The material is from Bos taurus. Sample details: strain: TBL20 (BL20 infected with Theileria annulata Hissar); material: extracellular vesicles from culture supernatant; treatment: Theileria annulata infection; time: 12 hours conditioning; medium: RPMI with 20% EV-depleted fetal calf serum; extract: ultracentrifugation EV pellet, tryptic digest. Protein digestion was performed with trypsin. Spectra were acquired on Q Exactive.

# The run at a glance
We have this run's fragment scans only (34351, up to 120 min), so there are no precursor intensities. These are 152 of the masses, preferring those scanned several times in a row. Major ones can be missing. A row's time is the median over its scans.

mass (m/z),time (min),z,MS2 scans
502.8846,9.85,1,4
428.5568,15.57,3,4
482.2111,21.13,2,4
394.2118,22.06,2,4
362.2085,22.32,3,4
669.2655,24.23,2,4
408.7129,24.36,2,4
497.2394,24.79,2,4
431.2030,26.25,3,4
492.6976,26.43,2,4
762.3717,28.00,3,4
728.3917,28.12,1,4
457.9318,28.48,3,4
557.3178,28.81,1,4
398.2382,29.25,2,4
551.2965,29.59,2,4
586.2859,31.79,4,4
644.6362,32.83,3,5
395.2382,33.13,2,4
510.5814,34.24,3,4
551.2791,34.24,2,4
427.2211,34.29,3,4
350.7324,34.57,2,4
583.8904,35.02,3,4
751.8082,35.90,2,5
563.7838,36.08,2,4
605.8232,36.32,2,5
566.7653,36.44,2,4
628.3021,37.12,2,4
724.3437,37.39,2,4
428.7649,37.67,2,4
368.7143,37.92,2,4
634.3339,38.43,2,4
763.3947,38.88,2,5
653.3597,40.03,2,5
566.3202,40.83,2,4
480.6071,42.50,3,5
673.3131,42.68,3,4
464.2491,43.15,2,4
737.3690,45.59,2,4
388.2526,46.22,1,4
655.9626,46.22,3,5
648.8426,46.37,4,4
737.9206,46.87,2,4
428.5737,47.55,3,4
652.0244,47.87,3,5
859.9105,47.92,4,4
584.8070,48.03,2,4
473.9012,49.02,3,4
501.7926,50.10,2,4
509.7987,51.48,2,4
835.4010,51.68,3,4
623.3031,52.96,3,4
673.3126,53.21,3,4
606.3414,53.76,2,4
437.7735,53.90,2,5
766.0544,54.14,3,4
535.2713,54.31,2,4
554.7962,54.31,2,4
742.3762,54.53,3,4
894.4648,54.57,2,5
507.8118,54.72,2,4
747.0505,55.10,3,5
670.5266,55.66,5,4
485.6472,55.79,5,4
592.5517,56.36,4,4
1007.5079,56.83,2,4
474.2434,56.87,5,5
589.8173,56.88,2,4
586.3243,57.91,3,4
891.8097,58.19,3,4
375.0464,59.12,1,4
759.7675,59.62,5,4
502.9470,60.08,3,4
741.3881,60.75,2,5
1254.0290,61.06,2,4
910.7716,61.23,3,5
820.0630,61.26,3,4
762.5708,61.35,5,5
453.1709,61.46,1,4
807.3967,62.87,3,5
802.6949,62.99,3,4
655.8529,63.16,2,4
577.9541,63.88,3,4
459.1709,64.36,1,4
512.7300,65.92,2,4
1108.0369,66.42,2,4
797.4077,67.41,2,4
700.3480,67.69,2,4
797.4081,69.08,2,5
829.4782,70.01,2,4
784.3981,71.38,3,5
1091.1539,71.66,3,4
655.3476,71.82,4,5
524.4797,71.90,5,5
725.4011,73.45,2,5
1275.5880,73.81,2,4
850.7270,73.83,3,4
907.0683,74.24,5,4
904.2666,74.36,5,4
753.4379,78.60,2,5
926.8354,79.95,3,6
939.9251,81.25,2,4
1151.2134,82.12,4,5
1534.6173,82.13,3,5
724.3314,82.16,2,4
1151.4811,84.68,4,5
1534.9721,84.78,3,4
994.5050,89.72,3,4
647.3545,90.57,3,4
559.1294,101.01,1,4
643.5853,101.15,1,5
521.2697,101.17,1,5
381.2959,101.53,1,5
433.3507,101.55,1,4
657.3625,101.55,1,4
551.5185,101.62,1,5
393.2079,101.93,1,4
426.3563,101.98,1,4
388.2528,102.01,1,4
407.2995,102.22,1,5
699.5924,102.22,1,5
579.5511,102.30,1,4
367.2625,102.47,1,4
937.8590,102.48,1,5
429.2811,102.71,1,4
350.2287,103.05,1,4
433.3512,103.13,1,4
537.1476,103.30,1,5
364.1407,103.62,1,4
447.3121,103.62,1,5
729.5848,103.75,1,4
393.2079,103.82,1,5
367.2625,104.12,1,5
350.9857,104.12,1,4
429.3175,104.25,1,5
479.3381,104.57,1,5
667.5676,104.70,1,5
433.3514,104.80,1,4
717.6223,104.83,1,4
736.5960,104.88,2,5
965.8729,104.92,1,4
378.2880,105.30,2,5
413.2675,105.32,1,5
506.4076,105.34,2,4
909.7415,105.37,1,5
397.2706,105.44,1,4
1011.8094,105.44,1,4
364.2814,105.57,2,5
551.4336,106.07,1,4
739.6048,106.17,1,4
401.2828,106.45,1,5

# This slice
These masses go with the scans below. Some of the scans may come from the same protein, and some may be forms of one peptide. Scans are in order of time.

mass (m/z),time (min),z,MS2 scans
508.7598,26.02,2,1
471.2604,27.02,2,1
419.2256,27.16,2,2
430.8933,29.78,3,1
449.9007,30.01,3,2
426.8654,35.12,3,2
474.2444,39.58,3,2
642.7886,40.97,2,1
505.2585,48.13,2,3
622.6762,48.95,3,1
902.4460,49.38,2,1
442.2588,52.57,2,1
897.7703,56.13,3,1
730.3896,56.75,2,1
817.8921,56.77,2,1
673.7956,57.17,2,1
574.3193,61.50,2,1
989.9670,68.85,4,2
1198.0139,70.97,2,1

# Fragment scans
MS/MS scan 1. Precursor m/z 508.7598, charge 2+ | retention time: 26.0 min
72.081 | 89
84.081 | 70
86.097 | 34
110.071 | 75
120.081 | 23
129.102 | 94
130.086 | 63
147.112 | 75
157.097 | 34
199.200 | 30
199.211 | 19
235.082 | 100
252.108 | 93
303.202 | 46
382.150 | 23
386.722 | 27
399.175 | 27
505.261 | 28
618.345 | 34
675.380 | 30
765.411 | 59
Assignment: NHFISDGVK (99%)
Protein: Complement C3 (C3, Q2UVX4)
Labelled peaks:
72.081 | 89 "imm. V"
84.081 | 70 "imm. K-NH3"
86.097 | 34 "imm. L/I"
110.071 | 75 "imm. H"
120.081 | 23 "imm. F"
129.102 | 94 "y1-H2O"
130.086 | 63 "y1-NH3"
147.112 | 75 "y1"
157.097 | 34 "int(GV)"
199.200 | 30 "n/a"
199.211 | 19 "n/a"
235.082 | 100 "b2-NH3"
252.108 | 93 "b2"
303.202 | 46 "y3"
382.150 | 23 "b3-NH3"
386.722 | 27 "n/a"
399.175 | 27 "b3"
505.261 | 28 "y5"
618.345 | 34 "y6"
675.380 | 30 "n/a"
765.411 | 59 "y7"

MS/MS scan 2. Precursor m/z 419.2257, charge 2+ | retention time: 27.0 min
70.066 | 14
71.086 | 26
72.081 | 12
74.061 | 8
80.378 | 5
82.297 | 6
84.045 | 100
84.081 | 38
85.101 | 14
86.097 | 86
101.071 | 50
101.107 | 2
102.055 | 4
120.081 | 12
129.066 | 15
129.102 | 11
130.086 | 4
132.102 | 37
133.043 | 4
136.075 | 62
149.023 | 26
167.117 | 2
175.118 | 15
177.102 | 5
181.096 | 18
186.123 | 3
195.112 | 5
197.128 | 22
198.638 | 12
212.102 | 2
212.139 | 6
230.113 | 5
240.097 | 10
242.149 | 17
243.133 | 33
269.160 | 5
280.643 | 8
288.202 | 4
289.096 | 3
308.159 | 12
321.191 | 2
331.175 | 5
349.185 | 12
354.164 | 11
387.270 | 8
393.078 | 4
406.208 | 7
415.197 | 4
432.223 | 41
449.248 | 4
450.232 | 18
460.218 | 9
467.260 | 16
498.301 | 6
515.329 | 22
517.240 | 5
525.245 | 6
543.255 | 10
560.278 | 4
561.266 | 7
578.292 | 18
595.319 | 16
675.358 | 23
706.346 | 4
Assignment: KGYTQQL (95%)
Protein: Complement C3 (C3, Q2UVX4)
Labelled peaks:
70.066 | 14 "n/a"
71.086 | 26 "n/a"
72.081 | 12 "n/a"
74.061 | 8 "imm. T"
80.378 | 5 "n/a"
82.297 | 6 "n/a"
84.045 | 100 "imm. Q-NH3"
84.081 | 38 "imm. K-NH3"
85.101 | 14 "n/a"
86.097 | 86 "imm. L/I"
101.071 | 50 "imm. Q"
101.107 | 2 "a1"
102.055 | 4 "n/a"
120.081 | 12 "n/a"
129.066 | 15 "n/a"
129.102 | 11 "n/a"
130.086 | 4 "n/a"
132.102 | 37 "y1"
133.043 | 4 "n/a"
136.075 | 62 "imm. Y"
149.023 | 26 "n/a"
167.117 | 2 "n/a"
175.118 | 15 "n/a"
177.102 | 5 "n/a"
181.096 | 18 "n/a"
186.123 | 3 "b2"
195.112 | 5 "n/a"
197.128 | 22 "n/a"
198.638 | 12 "n/a"
212.102 | 2 "n/a"
212.139 | 6 "n/a"
230.113 | 5 "n/a"
240.097 | 10 "n/a"
242.149 | 17 "y2-H2O"
243.133 | 33 "y2-NH3"
269.160 | 5 "n/a"
280.643 | 8 "b5-H2O^2"
288.202 | 4 "n/a"
289.096 | 3 "n/a"
308.159 | 12 "n/a"
321.191 | 2 "a3"
331.175 | 5 "b3-H2O"
349.185 | 12 "b3"
354.164 | 11 "n/a"
387.270 | 8 "n/a"
393.078 | 4 "n/a"
406.208 | 7 "n/a"
415.197 | 4 "n/a"
432.223 | 41 "b4-H2O"
449.248 | 4 "n/a"
450.232 | 18 "b4"
460.218 | 9 "n/a"
467.260 | 16 "n/a"
498.301 | 6 "n/a"
515.329 | 22 "n/a"
517.240 | 5 "n/a"
525.245 | 6 "n/a"
543.255 | 10 "n/a"
560.278 | 4 "b5-H2O"
561.266 | 7 "b5-NH3"
578.292 | 18 "b5"
595.319 | 16 "n/a"
675.358 | 23 "n/a"
706.346 | 4 "b6"

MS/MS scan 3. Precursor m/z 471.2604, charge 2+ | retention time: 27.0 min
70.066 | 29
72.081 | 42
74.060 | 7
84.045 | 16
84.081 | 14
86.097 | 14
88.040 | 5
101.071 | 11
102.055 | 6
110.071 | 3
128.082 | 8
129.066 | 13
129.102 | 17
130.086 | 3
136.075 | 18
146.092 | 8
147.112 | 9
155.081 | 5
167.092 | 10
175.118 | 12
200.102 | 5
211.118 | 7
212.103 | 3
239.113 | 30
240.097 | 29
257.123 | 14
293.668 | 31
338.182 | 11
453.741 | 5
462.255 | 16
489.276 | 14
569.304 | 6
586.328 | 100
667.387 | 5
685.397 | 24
Assignment: QQVPGSGLR (99%)
Protein: Immunoglobulin light chain, lambda gene cluster (IGL@, Q1RMN8)
Labelled peaks:
70.066 | 29 "imm. P"
72.081 | 42 "imm. V"
74.060 | 7 "n/a"
84.045 | 16 "imm. Q-NH3"
84.081 | 14 "n/a"
86.097 | 14 "imm. L/I"
88.040 | 5 "n/a"
101.071 | 11 "a1"
102.055 | 6 "n/a"
110.071 | 3 "n/a"
128.082 | 8 "n/a"
129.066 | 13 "n/a"
129.102 | 17 "n/a"
130.086 | 3 "n/a"
136.075 | 18 "n/a"
146.092 | 8 "n/a"
147.112 | 9 "n/a"
155.081 | 5 "int(PG)"
167.092 | 10 "n/a"
175.118 | 12 "y1"
200.102 | 5 "n/a"
211.118 | 7 "n/a"
212.103 | 3 "n/a"
239.113 | 30 "b2-H2O"
240.097 | 29 "b2-NH3"
257.123 | 14 "b2"
293.668 | 31 "y6^2"
338.182 | 11 "b3-H2O"
453.741 | 5 "n/a"
462.255 | 16 "precursor-H2O^2"
489.276 | 14 "y5"
569.304 | 6 "y6-NH3"
586.328 | 100 "y6"
667.387 | 5 "y7-H2O"
685.397 | 24 "y7"

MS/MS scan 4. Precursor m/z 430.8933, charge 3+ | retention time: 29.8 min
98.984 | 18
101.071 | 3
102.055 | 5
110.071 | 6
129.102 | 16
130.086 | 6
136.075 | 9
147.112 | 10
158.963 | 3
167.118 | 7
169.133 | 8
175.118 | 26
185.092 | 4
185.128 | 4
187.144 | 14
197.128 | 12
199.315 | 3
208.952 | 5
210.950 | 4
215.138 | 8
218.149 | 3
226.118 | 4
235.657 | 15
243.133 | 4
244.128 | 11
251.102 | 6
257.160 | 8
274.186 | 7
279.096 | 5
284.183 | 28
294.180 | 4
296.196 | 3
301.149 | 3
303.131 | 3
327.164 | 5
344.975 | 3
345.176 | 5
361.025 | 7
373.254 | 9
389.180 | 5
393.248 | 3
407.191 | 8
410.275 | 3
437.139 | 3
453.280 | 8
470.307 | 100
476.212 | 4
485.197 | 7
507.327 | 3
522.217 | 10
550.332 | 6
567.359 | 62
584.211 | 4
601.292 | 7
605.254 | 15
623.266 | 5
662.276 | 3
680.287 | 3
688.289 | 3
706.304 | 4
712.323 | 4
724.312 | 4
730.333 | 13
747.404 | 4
Assignment: KDYDTTPPVVR (99%)
Protein: Complement C3 (C3, Q2UVX4)
Labelled peaks:
98.984 | 18 "n/a"
101.071 | 3 "n/a"
102.055 | 5 "n/a"
110.071 | 6 "n/a"
129.102 | 16 "n/a"
130.086 | 6 "n/a"
136.075 | 9 "imm. Y"
147.112 | 10 "n/a"
158.963 | 3 "n/a"
167.118 | 7 "n/a"
169.133 | 8 "int(PV-CO)"
175.118 | 26 "y1"
185.092 | 4 "n/a"
185.128 | 4 "n/a"
187.144 | 14 "n/a"
197.128 | 12 "int(PV)"
199.315 | 3 "n/a"
208.952 | 5 "n/a"
210.950 | 4 "n/a"
215.138 | 8 "n/a"
218.149 | 3 "n/a"
226.118 | 4 "b2-H2O"
235.657 | 15 "y4^2"
243.133 | 4 "n/a"
244.128 | 11 "b2"
251.102 | 6 "int(DY-CO)"
257.160 | 8 "y2-NH3"
274.186 | 7 "y2"
279.096 | 5 "int(DY)"
284.183 | 28 "y5^2"
294.180 | 4 "int(PPV)"
296.196 | 3 "int(PVV)"
301.149 | 3 "n/a"
303.131 | 3 "b5-H2O^2"
327.164 | 5 "n/a"
344.975 | 3 "n/a"
345.176 | 5 "n/a"
361.025 | 7 "n/a"
373.254 | 9 "y3"
389.180 | 5 "b3-H2O"
393.248 | 3 "int(PPVV)"
407.191 | 8 "b3"
410.275 | 3 "n/a"
437.139 | 3 "n/a"
453.280 | 8 "y4-NH3"
470.307 | 100 "y4"
476.212 | 4 "n/a"
485.197 | 7 "n/a"
507.327 | 3 "n/a"
522.217 | 10 "b4"
550.332 | 6 "y5-NH3"
567.359 | 62 "y5"
584.211 | 4 "n/a"
601.292 | 7 "n/a"
605.254 | 15 "b5-H2O"
623.266 | 5 "b5"
662.276 | 3 "n/a"
680.287 | 3 "n/a"
688.289 | 3 "n/a"
706.304 | 4 "b6-H2O"
712.323 | 4 "n/a"
724.312 | 4 "b6"
730.333 | 13 "n/a"
747.404 | 4 "n/a"

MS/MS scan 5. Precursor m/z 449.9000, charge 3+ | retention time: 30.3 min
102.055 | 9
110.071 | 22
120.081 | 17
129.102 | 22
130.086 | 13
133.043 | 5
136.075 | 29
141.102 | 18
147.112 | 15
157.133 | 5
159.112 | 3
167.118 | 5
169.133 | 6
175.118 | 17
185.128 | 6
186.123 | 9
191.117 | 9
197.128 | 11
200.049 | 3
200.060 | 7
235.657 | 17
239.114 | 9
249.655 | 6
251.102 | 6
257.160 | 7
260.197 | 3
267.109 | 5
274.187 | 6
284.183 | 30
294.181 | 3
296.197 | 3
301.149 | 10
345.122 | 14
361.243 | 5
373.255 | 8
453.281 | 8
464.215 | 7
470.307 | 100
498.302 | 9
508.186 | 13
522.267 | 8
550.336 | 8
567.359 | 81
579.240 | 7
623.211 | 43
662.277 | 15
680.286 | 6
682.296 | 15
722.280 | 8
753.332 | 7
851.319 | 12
Against scan 4, the neutral mass is about 57.02 Da heavier. Recurring here: that scan's y1, y2, y3, y4, y4^2, y5 and y5^2. Shifted by that mass: that scan's b2 to 301.149, b3 to 464.215, b4 to 579.240, b5 to 680.286.
Assignment: [Carbamidomethyl]-KDYDTTPPVVR (85%)
Protein: Complement C3 (C3, Q2UVX4)
Labelled peaks:
102.055 | 9 "n/a"
110.071 | 22 "n/a"
120.081 | 17 "n/a"
129.102 | 22 "n/a"
130.086 | 13 "n/a"
133.043 | 5 "n/a"
136.075 | 29 "imm. Y"
141.102 | 18 "n/a"
147.112 | 15 "n/a"
157.133 | 5 "n/a"
159.112 | 3 "n/a"
167.118 | 5 "n/a"
169.133 | 6 "int(PV-CO)"
175.118 | 17 "y1"
185.128 | 6 "n/a"
186.123 | 9 "b1"
191.117 | 9 "n/a"
197.128 | 11 "int(PV)"
200.049 | 3 "n/a"
200.060 | 7 "n/a"
235.657 | 17 "y4^2"
239.114 | 9 "n/a"
249.655 | 6 "n/a"
251.102 | 6 "n/a"
257.160 | 7 "y2-NH3"
260.197 | 3 "n/a"
267.109 | 5 "n/a"
274.187 | 6 "y2"
284.183 | 30 "y5^2"
294.181 | 3 "int(PPV)"
296.197 | 3 "int(PVV)"
301.149 | 10 "b2"
345.122 | 14 "n/a"
361.243 | 5 "n/a"
373.255 | 8 "y3"
453.281 | 8 "y4-NH3"
464.215 | 7 "b3"
470.307 | 100 "y4"
498.302 | 9 "n/a"
508.186 | 13 "n/a"
522.267 | 8 "n/a"
550.336 | 8 "y5-NH3"
567.359 | 81 "y5"
579.240 | 7 "b4"
623.211 | 43 "n/a"
662.277 | 15 "b5-H2O"
680.286 | 6 "b5"
682.296 | 15 "n/a"
722.280 | 8 "n/a"
753.332 | 7 "n/a"
851.319 | 12 "n/a"

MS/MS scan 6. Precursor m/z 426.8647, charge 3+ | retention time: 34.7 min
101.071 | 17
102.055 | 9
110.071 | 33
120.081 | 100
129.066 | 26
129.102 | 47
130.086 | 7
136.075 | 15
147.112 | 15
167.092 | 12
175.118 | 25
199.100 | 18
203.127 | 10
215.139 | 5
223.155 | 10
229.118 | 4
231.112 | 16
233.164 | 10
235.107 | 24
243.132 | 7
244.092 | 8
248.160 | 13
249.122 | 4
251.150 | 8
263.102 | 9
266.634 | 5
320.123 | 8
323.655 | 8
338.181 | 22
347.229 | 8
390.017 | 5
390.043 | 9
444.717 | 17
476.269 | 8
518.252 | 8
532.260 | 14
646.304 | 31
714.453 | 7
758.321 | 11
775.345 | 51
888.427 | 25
Assignment: AGDFLENH[Carbamidomethyl]YR (90%)
Protein: Complement C3 (C3, Q2UVX4)
Labelled peaks:
101.071 | 17 "a2"
102.055 | 9 "imm. E"
110.071 | 33 "imm. H"
120.081 | 100 "imm. F"
129.066 | 26 "b2"
129.102 | 47 "n/a"
130.086 | 7 "n/a"
136.075 | 15 "imm. Y"
147.112 | 15 "n/a"
167.092 | 12 "n/a"
175.118 | 25 "y1"
199.100 | 18 "n/a"
203.127 | 10 "n/a"
215.139 | 5 "int(LE-CO)"
223.155 | 10 "n/a"
229.118 | 4 "n/a"
231.112 | 16 "n/a"
233.164 | 10 "n/a"
235.107 | 24 "int(DF-CO)"
243.132 | 7 "int(LE)"
244.092 | 8 "b3"
248.160 | 13 "n/a"
249.122 | 4 "n/a"
251.150 | 8 "n/a"
263.102 | 9 "int(DF)"
266.634 | 5 "y3^2"
320.123 | 8 "int(GDF)"
323.655 | 8 "y4^2"
338.181 | 22 "y2"
347.229 | 8 "n/a"
390.017 | 5 "n/a"
390.043 | 9 "n/a"
444.717 | 17 "y6^2"
476.269 | 8 "n/a"
518.252 | 8 "y7^2"
532.260 | 14 "y3"
646.304 | 31 "y4"
714.453 | 7 "n/a"
758.321 | 11 "y5-NH3"
775.345 | 51 "y5"
888.427 | 25 "y6"

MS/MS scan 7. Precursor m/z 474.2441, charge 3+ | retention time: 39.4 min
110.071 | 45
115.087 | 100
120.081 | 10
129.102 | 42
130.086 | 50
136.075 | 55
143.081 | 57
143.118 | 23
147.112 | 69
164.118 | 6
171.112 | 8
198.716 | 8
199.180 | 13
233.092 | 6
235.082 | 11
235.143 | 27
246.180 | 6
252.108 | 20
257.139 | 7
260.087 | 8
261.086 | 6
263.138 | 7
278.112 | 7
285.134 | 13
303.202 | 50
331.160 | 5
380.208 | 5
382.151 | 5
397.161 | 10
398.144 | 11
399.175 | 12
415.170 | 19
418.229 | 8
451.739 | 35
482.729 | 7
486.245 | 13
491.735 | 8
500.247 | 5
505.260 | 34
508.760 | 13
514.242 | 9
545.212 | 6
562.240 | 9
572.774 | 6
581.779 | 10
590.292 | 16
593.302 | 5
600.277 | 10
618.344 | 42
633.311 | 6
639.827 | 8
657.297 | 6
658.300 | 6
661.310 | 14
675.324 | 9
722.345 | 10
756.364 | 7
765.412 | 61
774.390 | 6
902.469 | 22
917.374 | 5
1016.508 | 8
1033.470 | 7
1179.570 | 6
Relative to scan 1, the neutral mass is about 404.21 Da heavier. Shared peaks include that scan's y1, y3, y5, y6 and y7.
Assignment: AAVYNHFISDGVK (99%)
Protein: Complement C3 (C3, Q2UVX4)
Labelled peaks:
110.071 | 45 "imm. H"
115.087 | 100 "a2"
120.081 | 10 "imm. F"
129.102 | 42 "y1-H2O"
130.086 | 50 "y1-NH3"
136.075 | 55 "imm. Y"
143.081 | 57 "b2"
143.118 | 23 "int(AV-CO)"
147.112 | 69 "y1"
164.118 | 6 "n/a"
171.112 | 8 "int(AV)"
198.716 | 8 "n/a"
199.180 | 13 "n/a"
233.092 | 6 "n/a"
235.082 | 11 "n/a"
235.143 | 27 "int(VY-CO)"
246.180 | 6 "y2"
252.108 | 20 "int(NH)"
257.139 | 7 "int(HF-CO)"
260.087 | 8 "int(SDG)"
261.086 | 6 "n/a"
263.138 | 7 "int(VY)"
278.112 | 7 "int(YN)"
285.134 | 13 "int(HF)"
303.202 | 50 "y3"
331.160 | 5 "n/a"
380.208 | 5 "n/a"
382.151 | 5 "n/a"
397.161 | 10 "n/a"
398.144 | 11 "n/a"
399.175 | 12 "int(NHF)"
415.170 | 19 "int(YNH)"
418.229 | 8 "y4"
451.739 | 35 "y8^2"
482.729 | 7 "n/a"
486.245 | 13 "n/a"
491.735 | 8 "n/a"
500.247 | 5 "y9-NH3^2"
505.260 | 34 "y5"
508.760 | 13 "y9^2"
514.242 | 9 "int(VYNH)"
545.212 | 6 "n/a"
562.240 | 9 "int(YNHF)"
572.774 | 6 "n/a"
581.779 | 10 "y10-NH3^2"
590.292 | 16 "y10^2"
593.302 | 5 "n/a"
600.277 | 10 "n/a"
618.344 | 42 "y6"
633.311 | 6 "n/a"
639.827 | 8 "y11^2"
657.297 | 6 "n/a"
658.300 | 6 "n/a"
661.310 | 14 "n/a"
675.324 | 9 "n/a"
722.345 | 10 "n/a"
756.364 | 7 "n/a"
765.412 | 61 "y7"
774.390 | 6 "n/a"
902.469 | 22 "y8"
917.374 | 5 "n/a"
1016.508 | 8 "y9"
1033.470 | 7 "n/a"
1179.570 | 6 "y10"

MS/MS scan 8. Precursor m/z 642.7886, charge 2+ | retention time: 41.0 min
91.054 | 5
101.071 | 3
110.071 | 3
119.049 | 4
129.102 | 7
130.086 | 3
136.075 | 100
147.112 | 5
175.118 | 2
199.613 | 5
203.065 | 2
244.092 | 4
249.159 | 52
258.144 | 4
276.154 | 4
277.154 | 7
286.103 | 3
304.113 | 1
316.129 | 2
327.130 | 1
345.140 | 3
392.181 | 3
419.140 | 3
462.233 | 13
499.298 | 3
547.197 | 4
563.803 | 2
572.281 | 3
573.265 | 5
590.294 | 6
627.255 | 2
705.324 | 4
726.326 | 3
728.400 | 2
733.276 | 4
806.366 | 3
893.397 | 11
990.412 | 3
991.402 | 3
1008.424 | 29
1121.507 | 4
Assignment: YLDSTDQWEK (99%)
Protein: Complement C3 (C3, Q2UVX4)
Labelled peaks:
91.054 | 5 "n/a"
101.071 | 3 "imm. Q"
110.071 | 3 "n/a"
119.049 | 4 "n/a"
129.102 | 7 "y1-H2O"
130.086 | 3 "y1-NH3"
136.075 | 100 "imm. Y"
147.112 | 5 "y1"
175.118 | 2 "n/a"
199.613 | 5 "n/a"
203.065 | 2 "int(DS)"
244.092 | 4 "int(DQ)"
249.159 | 52 "a2"
258.144 | 4 "y2-H2O"
276.154 | 4 "y2"
277.154 | 7 "b2"
286.103 | 3 "int(DST-H2O)"
304.113 | 1 "int(DST)"
316.129 | 2 "int(WE)"
327.130 | 1 "int(TDQ-H2O)"
345.140 | 3 "int(TDQ)"
392.181 | 3 "b3"
419.140 | 3 "int(DSTD)"
462.233 | 13 "y3"
499.298 | 3 "n/a"
547.197 | 4 "n/a"
563.803 | 2 "n/a"
572.281 | 3 "y4-H2O"
573.265 | 5 "y4-NH3"
590.294 | 6 "y4"
627.255 | 2 "n/a"
705.324 | 4 "y5"
726.326 | 3 "n/a"
728.400 | 2 "n/a"
733.276 | 4 "n/a"
806.366 | 3 "y6"
893.397 | 11 "y7"
990.412 | 3 "y8-H2O"
991.402 | 3 "n/a"
1008.424 | 29 "y8"
1121.507 | 4 "y9"

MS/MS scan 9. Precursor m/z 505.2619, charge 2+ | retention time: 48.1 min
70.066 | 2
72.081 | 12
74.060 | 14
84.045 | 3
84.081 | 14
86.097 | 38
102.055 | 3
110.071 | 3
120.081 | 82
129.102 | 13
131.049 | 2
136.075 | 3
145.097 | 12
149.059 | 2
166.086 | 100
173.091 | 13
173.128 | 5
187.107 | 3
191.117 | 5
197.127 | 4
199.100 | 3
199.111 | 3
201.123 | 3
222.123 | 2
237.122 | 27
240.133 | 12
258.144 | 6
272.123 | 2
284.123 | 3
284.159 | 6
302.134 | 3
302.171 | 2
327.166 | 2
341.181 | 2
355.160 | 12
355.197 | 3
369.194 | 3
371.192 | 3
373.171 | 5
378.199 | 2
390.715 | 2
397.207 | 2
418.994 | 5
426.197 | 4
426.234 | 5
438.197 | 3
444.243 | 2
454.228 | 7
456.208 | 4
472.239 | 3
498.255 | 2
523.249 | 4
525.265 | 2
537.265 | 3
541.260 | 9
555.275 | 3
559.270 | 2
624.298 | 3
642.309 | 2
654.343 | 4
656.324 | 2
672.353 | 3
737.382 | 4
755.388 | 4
Assignment: EKDVSLTAF (99%)
Protein: Complement C3 (C3, Q2UVX4)
Labelled peaks:
70.066 | 2 "n/a"
72.081 | 12 "imm. V"
74.060 | 14 "imm. T"
84.045 | 3 "imm. E-H2O"
84.081 | 14 "imm. K-NH3"
86.097 | 38 "imm. L/I"
102.055 | 3 "a1"
110.071 | 3 "n/a"
120.081 | 82 "imm. F"
129.102 | 13 "n/a"
131.049 | 2 "n/a"
136.075 | 3 "n/a"
145.097 | 12 "int(TA-CO)"
149.059 | 2 "n/a"
166.086 | 100 "y1"
173.091 | 13 "int(TA)"
173.128 | 5 "int(SL-CO)"
187.107 | 3 "int(VS)"
191.117 | 5 "n/a"
197.127 | 4 "n/a"
199.100 | 3 "n/a"
199.111 | 3 "n/a"
201.123 | 3 "int(SL)"
222.123 | 2 "n/a"
237.122 | 27 "y2"
240.133 | 12 "b2-H2O"
258.144 | 6 "b2"
272.123 | 2 "n/a"
284.123 | 3 "int(DVS-H2O)"
284.159 | 6 "int(SLT-H2O)"
302.134 | 3 "int(DVS)"
302.171 | 2 "int(SLT)"
327.166 | 2 "n/a"
341.181 | 2 "n/a"
355.160 | 12 "b3-H2O"
355.197 | 3 "n/a"
369.194 | 3 "n/a"
371.192 | 3 "n/a"
373.171 | 5 "b3"
378.199 | 2 "b7-H2O^2"
390.715 | 2 "n/a"
397.207 | 2 "n/a"
418.994 | 5 "n/a"
426.197 | 4 "n/a"
426.234 | 5 "n/a"
438.197 | 3 "n/a"
444.243 | 2 "a4"
454.228 | 7 "b4-H2O"
456.208 | 4 "n/a"
472.239 | 3 "b4"
498.255 | 2 "n/a"
523.249 | 4 "n/a"
525.265 | 2 "n/a"
537.265 | 3 "n/a"
541.260 | 9 "b5-H2O"
555.275 | 3 "n/a"
559.270 | 2 "b5"
624.298 | 3 "n/a"
642.309 | 2 "n/a"
654.343 | 4 "b6-H2O"
656.324 | 2 "n/a"
672.353 | 3 "b6"
737.382 | 4 "n/a"
755.388 | 4 "b7-H2O"

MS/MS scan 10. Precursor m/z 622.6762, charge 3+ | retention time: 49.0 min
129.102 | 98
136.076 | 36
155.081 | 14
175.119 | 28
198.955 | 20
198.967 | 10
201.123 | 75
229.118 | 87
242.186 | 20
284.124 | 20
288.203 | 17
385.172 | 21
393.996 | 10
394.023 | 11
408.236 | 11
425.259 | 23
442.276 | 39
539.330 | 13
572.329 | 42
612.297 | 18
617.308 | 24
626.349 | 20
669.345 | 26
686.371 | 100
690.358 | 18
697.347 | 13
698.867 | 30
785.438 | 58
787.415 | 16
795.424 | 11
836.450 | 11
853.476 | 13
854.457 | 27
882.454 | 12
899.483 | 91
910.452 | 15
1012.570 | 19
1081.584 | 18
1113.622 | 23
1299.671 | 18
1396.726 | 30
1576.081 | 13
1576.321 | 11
Assignment: VELKPGETLNVNFHLR (99%)
Protein: Complement C3 (C3, Q2UVX4)
Labelled peaks:
129.102 | 98 "n/a"
136.076 | 36 "n/a"
155.081 | 14 "int(PG)"
175.119 | 28 "y1"
198.955 | 20 "n/a"
198.967 | 10 "n/a"
201.123 | 75 "a2"
229.118 | 87 "b2"
242.186 | 20 "int(LK)"
284.124 | 20 "int(PGE)"
288.203 | 17 "y2"
385.172 | 21 "int(PGET)"
393.996 | 10 "n/a"
394.023 | 11 "n/a"
408.236 | 11 "y3-NH3"
425.259 | 23 "y3"
442.276 | 39 "n/a"
539.330 | 13 "n/a"
572.329 | 42 "y4"
612.297 | 18 "int(PGETLN)"
617.308 | 24 "n/a"
626.349 | 20 "n/a"
669.345 | 26 "y5-NH3"
686.371 | 100 "y5"
690.358 | 18 "y12-NH3^2"
697.347 | 13 "n/a"
698.867 | 30 "y12^2"
785.438 | 58 "y6"
787.415 | 16 "n/a"
795.424 | 11 "n/a"
836.450 | 11 "b8-H2O"
853.476 | 13 "n/a"
854.457 | 27 "b8"
882.454 | 12 "y7-NH3"
899.483 | 91 "y7"
910.452 | 15 "n/a"
1012.570 | 19 "y8"
1081.584 | 18 "b10"
1113.622 | 23 "y9"
1299.671 | 18 "y11"
1396.726 | 30 "y12"
1576.081 | 13 "n/a"
1576.321 | 11 "n/a"

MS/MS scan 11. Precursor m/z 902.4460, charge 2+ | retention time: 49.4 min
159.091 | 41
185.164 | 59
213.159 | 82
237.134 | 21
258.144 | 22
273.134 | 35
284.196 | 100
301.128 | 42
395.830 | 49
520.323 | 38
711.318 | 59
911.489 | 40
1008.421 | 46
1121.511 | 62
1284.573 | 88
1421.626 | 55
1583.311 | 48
Compared with scan 8, the neutral mass is about 519.31 Da heavier. Shared peaks include that scan's y8 and y9. Moved by the same mass: that scan's b3 to 911.489 (b8 here).
Assignment: VIAVHYLDSTDQWEK (99%)
Protein: Complement C3 (C3, Q2UVX4)
Labelled peaks:
159.091 | 41 "imm. W"
185.164 | 59 "a2"
213.159 | 82 "b2"
237.134 | 21 "int(VH)"
258.144 | 22 "y2-H2O"
273.134 | 35 "int(HY-CO)"
284.196 | 100 "b3"
301.128 | 42 "int(HY)"
395.830 | 49 "n/a"
520.323 | 38 "b5"
711.318 | 59 "y11^2"
911.489 | 40 "b8"
1008.421 | 46 "y8"
1121.511 | 62 "y9"
1284.573 | 88 "y10"
1421.626 | 55 "y11"
1583.311 | 48 "n/a"

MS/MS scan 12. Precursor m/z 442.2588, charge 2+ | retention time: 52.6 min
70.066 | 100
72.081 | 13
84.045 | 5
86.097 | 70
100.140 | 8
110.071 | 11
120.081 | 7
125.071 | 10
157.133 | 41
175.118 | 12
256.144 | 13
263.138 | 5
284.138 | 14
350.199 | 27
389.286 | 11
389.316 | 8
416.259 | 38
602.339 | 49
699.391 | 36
Assignment: ALPWLQR (98%)
Protein: Transmembrane protein 179B (TMEM179B, A0AAA9TVU0)
Labelled peaks:
70.066 | 100 "imm. P"
72.081 | 13 "n/a"
84.045 | 5 "imm. Q-NH3"
86.097 | 70 "imm. L/I"
100.140 | 8 "n/a"
110.071 | 11 "n/a"
120.081 | 7 "n/a"
125.071 | 10 "n/a"
157.133 | 41 "a2"
175.118 | 12 "y1"
256.144 | 13 "int(PW-CO)"
263.138 | 5 "n/a"
284.138 | 14 "int(PW)"
350.199 | 27 "y5^2"
389.286 | 11 "n/a"
389.316 | 8 "n/a"
416.259 | 38 "y3"
602.339 | 49 "y4"
699.391 | 36 "y5"

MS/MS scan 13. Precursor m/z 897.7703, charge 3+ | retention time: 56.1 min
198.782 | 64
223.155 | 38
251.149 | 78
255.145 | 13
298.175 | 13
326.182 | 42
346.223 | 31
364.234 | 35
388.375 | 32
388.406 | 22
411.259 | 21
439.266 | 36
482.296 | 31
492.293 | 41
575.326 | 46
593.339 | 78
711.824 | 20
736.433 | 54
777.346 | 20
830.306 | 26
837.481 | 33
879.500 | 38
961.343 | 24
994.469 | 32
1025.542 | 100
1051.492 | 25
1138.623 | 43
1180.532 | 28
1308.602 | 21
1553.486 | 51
Assignment: HLIQTPSGC[Carbamidomethyl]GEQNMIGMTPTVIAVH (99%)
Protein: Complement C3 (C3, Q2UVX4)
Labelled peaks:
198.782 | 64 "n/a"
223.155 | 38 "a2"
251.149 | 78 "b2"
255.145 | 13 "y2"
298.175 | 13 "int(PTV)"
326.182 | 42 "y3"
346.223 | 31 "b3-H2O"
364.234 | 35 "b3"
388.375 | 32 "n/a"
388.406 | 22 "n/a"
411.259 | 21 "int(PTVI)"
439.266 | 36 "y4"
482.296 | 31 "int(PTVIA)"
492.293 | 41 "b4"
575.326 | 46 "b5-H2O"
593.339 | 78 "b5"
711.824 | 20 "b13^2"
736.433 | 54 "y7"
777.346 | 20 "b14^2"
830.306 | 26 "n/a"
837.481 | 33 "y8"
879.500 | 38 "n/a"
961.343 | 24 "n/a"
994.469 | 32 "b9"
1025.542 | 100 "y10"
1051.492 | 25 "b10"
1138.623 | 43 "y11"
1180.532 | 28 "b11"
1308.602 | 21 "b12"
1553.486 | 51 "n/a"

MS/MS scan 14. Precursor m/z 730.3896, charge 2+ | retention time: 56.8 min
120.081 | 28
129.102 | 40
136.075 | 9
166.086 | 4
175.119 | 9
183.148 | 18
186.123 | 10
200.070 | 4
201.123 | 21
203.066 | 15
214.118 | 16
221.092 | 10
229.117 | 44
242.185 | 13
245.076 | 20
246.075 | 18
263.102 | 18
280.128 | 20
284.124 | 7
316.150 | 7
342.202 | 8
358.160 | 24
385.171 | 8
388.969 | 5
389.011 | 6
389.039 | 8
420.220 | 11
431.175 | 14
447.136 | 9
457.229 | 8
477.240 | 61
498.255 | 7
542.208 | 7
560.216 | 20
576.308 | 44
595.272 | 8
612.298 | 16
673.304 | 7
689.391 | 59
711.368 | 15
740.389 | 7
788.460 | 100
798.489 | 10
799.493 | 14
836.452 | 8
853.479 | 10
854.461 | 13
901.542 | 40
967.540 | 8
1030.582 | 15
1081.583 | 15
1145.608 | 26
Against scan 10, the neutral mass is about 406.24 Da lighter. The peaks in common include scan 10's b2, b8 and b10. Moved by the same mass: scan 10's y4 to 166.086 (y1 here), y5 to 280.128 (y2 here).
Assignment: VELKPGETLNVNF (99%)
Protein: Complement C3 (C3, Q2UVX4)
Labelled peaks:
120.081 | 28 "imm. F"
129.102 | 40 "n/a"
136.075 | 9 "n/a"
166.086 | 4 "y1"
175.119 | 9 "n/a"
183.148 | 18 "n/a"
186.123 | 10 "n/a"
200.070 | 4 "n/a"
201.123 | 21 "a2"
203.066 | 15 "n/a"
214.118 | 16 "n/a"
221.092 | 10 "n/a"
229.117 | 44 "b2"
242.185 | 13 "n/a"
245.076 | 20 "n/a"
246.075 | 18 "n/a"
263.102 | 18 "y2-NH3"
280.128 | 20 "y2"
284.124 | 7 "n/a"
316.150 | 7 "n/a"
342.202 | 8 "b3"
358.160 | 24 "n/a"
385.171 | 8 "n/a"
388.969 | 5 "n/a"
389.011 | 6 "n/a"
389.039 | 8 "n/a"
420.220 | 11 "n/a"
431.175 | 14 "n/a"
447.136 | 9 "n/a"
457.229 | 8 "n/a"
477.240 | 61 "n/a"
498.255 | 7 "n/a"
542.208 | 7 "n/a"
560.216 | 20 "n/a"
576.308 | 44 "n/a"
595.272 | 8 "n/a"
612.298 | 16 "n/a"
673.304 | 7 "n/a"
689.391 | 59 "n/a"
711.368 | 15 "n/a"
740.389 | 7 "n/a"
788.460 | 100 "n/a"
798.489 | 10 "n/a"
799.493 | 14 "n/a"
836.452 | 8 "b8-H2O"
853.479 | 10 "n/a"
854.461 | 13 "b8"
901.542 | 40 "n/a"
967.540 | 8 "b9"
1030.582 | 15 "n/a"
1081.583 | 15 "b10"
1145.608 | 26 "n/a"

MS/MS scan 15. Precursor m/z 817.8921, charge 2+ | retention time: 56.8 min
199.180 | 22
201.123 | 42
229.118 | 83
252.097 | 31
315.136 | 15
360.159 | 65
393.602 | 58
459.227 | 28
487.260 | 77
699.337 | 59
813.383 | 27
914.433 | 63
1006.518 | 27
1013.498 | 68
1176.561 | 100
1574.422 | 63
Assignment: DLMVYVTNPDGSPAR (99%)
Protein: Complement C3 (C3, Q2UVX4)
Labelled peaks:
199.180 | 22 "n/a"
201.123 | 42 "a2"
229.118 | 83 "b2"
252.097 | 31 "n/a"
315.136 | 15 "n/a"
360.159 | 65 "b3"
393.602 | 58 "n/a"
459.227 | 28 "b4"
487.260 | 77 "y5"
699.337 | 59 "y7"
813.383 | 27 "y8"
914.433 | 63 "y9"
1006.518 | 27 "n/a"
1013.498 | 68 "y10"
1176.561 | 100 "y11"
1574.422 | 63 "n/a"

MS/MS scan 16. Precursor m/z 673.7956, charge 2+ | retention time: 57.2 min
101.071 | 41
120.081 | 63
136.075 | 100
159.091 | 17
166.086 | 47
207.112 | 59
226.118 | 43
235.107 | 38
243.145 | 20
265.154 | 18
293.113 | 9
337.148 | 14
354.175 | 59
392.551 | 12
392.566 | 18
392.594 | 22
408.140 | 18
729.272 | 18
Assignment: AYYEDSPQQVF (85%)
Protein: Complement C3 (C3, Q2UVX4)
Labelled peaks:
101.071 | 41 "imm. Q"
120.081 | 63 "imm. F"
136.075 | 100 "imm. Y"
159.091 | 17 "n/a"
166.086 | 47 "y1"
207.112 | 59 "a2"
226.118 | 43 "int(PQ)"
235.107 | 38 "b2"
243.145 | 20 "n/a"
265.154 | 18 "y2"
293.113 | 9 "int(YE)"
337.148 | 14 "n/a"
354.175 | 59 "int(PQQ)"
392.551 | 12 "n/a"
392.566 | 18 "n/a"
392.594 | 22 "n/a"
408.140 | 18 "int(YED)"
729.272 | 18 "b6"

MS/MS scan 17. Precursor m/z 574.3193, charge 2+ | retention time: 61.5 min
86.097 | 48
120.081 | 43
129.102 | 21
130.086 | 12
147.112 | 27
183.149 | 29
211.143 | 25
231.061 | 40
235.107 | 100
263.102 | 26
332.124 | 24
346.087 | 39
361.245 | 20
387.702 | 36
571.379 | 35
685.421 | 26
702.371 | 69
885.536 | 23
Assignment: DFSINPITLK (99%)
Protein: Phosphodiesterase (PDE9A, F1MH30)
Labelled peaks:
86.097 | 48 "imm. L/I"
120.081 | 43 "imm. F"
129.102 | 21 "y1-H2O"
130.086 | 12 "y1-NH3"
147.112 | 27 "y1"
183.149 | 29 "int(PI-CO)"
211.143 | 25 "int(PI)"
231.061 | 40 "n/a"
235.107 | 100 "a2"
263.102 | 26 "b2"
332.124 | 24 "b3-H2O"
346.087 | 39 "n/a"
361.245 | 20 "y3"
387.702 | 36 "n/a"
571.379 | 35 "y5"
685.421 | 26 "y6"
702.371 | 69 "n/a"
885.536 | 23 "y8"

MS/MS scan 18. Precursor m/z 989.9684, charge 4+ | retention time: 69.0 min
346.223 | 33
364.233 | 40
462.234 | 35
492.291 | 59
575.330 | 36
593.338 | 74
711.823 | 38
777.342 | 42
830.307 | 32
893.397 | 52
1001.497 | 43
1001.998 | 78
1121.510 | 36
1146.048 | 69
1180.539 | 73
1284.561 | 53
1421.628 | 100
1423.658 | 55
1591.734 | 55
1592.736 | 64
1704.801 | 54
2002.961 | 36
Relative to scan 13, the neutral mass is about 1265.56 Da heavier. Shared peaks include scan 13's b3, b4, b5, b11, b13^2 and b14^2. Moved by the same mass: scan 13's y3 to 1591.734 (y13 here).
Assignment: HLIQTPSGC[Carbamidomethyl]GEQNMIGMTPTVIAVHYLDSTDQWEK (90%)
Protein: Complement C3 (C3, Q2UVX4)
Labelled peaks:
346.223 | 33 "b3-H2O"
364.233 | 40 "b3"
462.234 | 35 "y3"
492.291 | 59 "b4"
575.330 | 36 "b5-H2O"
593.338 | 74 "b5"
711.823 | 38 "b13^2"
777.342 | 42 "b14^2"
830.307 | 32 "n/a"
893.397 | 52 "y7"
1001.497 | 43 "y17^2"
1001.998 | 78 "y17^2 isotope"
1121.510 | 36 "y9"
1146.048 | 69 "y20^2"
1180.539 | 73 "b11"
1284.561 | 53 "y10"
1421.628 | 100 "y11"
1423.658 | 55 "n/a"
1591.734 | 55 "y13"
1592.736 | 64 "y13 isotope"
1704.801 | 54 "n/a"
2002.961 | 36 "n/a"

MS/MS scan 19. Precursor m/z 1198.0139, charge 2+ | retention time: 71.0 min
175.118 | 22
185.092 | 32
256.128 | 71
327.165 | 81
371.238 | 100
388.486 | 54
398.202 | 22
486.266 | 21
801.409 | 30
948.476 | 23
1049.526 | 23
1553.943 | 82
Assignment: [Acetyl]-AAAAAGDSDSWDADTFSVEDPVR (90%)
Protein: Eukaryotic translation initiation factor 3 subunit J (EIF3J, Q0VCU8)
Labelled peaks:
175.118 | 22 "y1"
185.092 | 32 "b2"
256.128 | 71 "b3"
327.165 | 81 "b4"
371.238 | 100 "y3"
388.486 | 54 "n/a"
398.202 | 22 "b5"
486.266 | 21 "y4"
801.409 | 30 "y7"
948.476 | 23 "y8"
1049.526 | 23 "y9"
1553.943 | 82 "n/a"

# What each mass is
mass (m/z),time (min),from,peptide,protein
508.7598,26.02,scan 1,NHFISDGVK,C3
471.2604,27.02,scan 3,QQVPGSGLR,IGL@
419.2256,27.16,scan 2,KGYTQQL,C3
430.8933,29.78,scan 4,KDYDTTPPVVR,C3
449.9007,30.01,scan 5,[Carbamidomethyl]-KDYDTTPPVVR,C3
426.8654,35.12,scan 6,AGDFLENH[Carbamidomethyl]YR,C3
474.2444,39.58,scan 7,AAVYNHFISDGVK,C3
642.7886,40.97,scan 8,YLDSTDQWEK,C3
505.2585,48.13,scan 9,EKDVSLTAF,C3
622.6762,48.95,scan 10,VELKPGETLNVNFHLR,C3
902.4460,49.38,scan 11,VIAVHYLDSTDQWEK,C3
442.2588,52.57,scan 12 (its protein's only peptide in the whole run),ALPWLQR,TMEM179B (rests on one peptide)
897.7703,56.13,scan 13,HLIQTPSGC[Carbamidomethyl]GEQNMIGMTPTVIAVH,C3
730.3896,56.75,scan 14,VELKPGETLNVNF,C3
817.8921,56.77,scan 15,DLMVYVTNPDGSPAR,C3
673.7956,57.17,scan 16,AYYEDSPQQVF,C3
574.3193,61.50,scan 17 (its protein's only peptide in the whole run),DFSINPITLK,PDE9A (rests on one peptide)
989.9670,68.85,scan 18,HLIQTPSGC[Carbamidomethyl]GEQNMIGMTPTVIAVHYLDSTDQWEK,C3
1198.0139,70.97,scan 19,[Acetyl]-AAAAAGDSDSWDADTFSVEDPVR,EIF3J

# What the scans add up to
- Scans 1, 2, 4, 5, 6, 7, 8, 9, 10, 11, 13, 14, 15, 16 and 18: 14 peptides of Complement C3 (C3, Q2UVX4). These scans cover residues 207-217, 370-384, 461-476, 913-925, 1001-1035, 1050-1056, 1137-1145, 1171-1180 and 1243-1253 of its 1661 residues.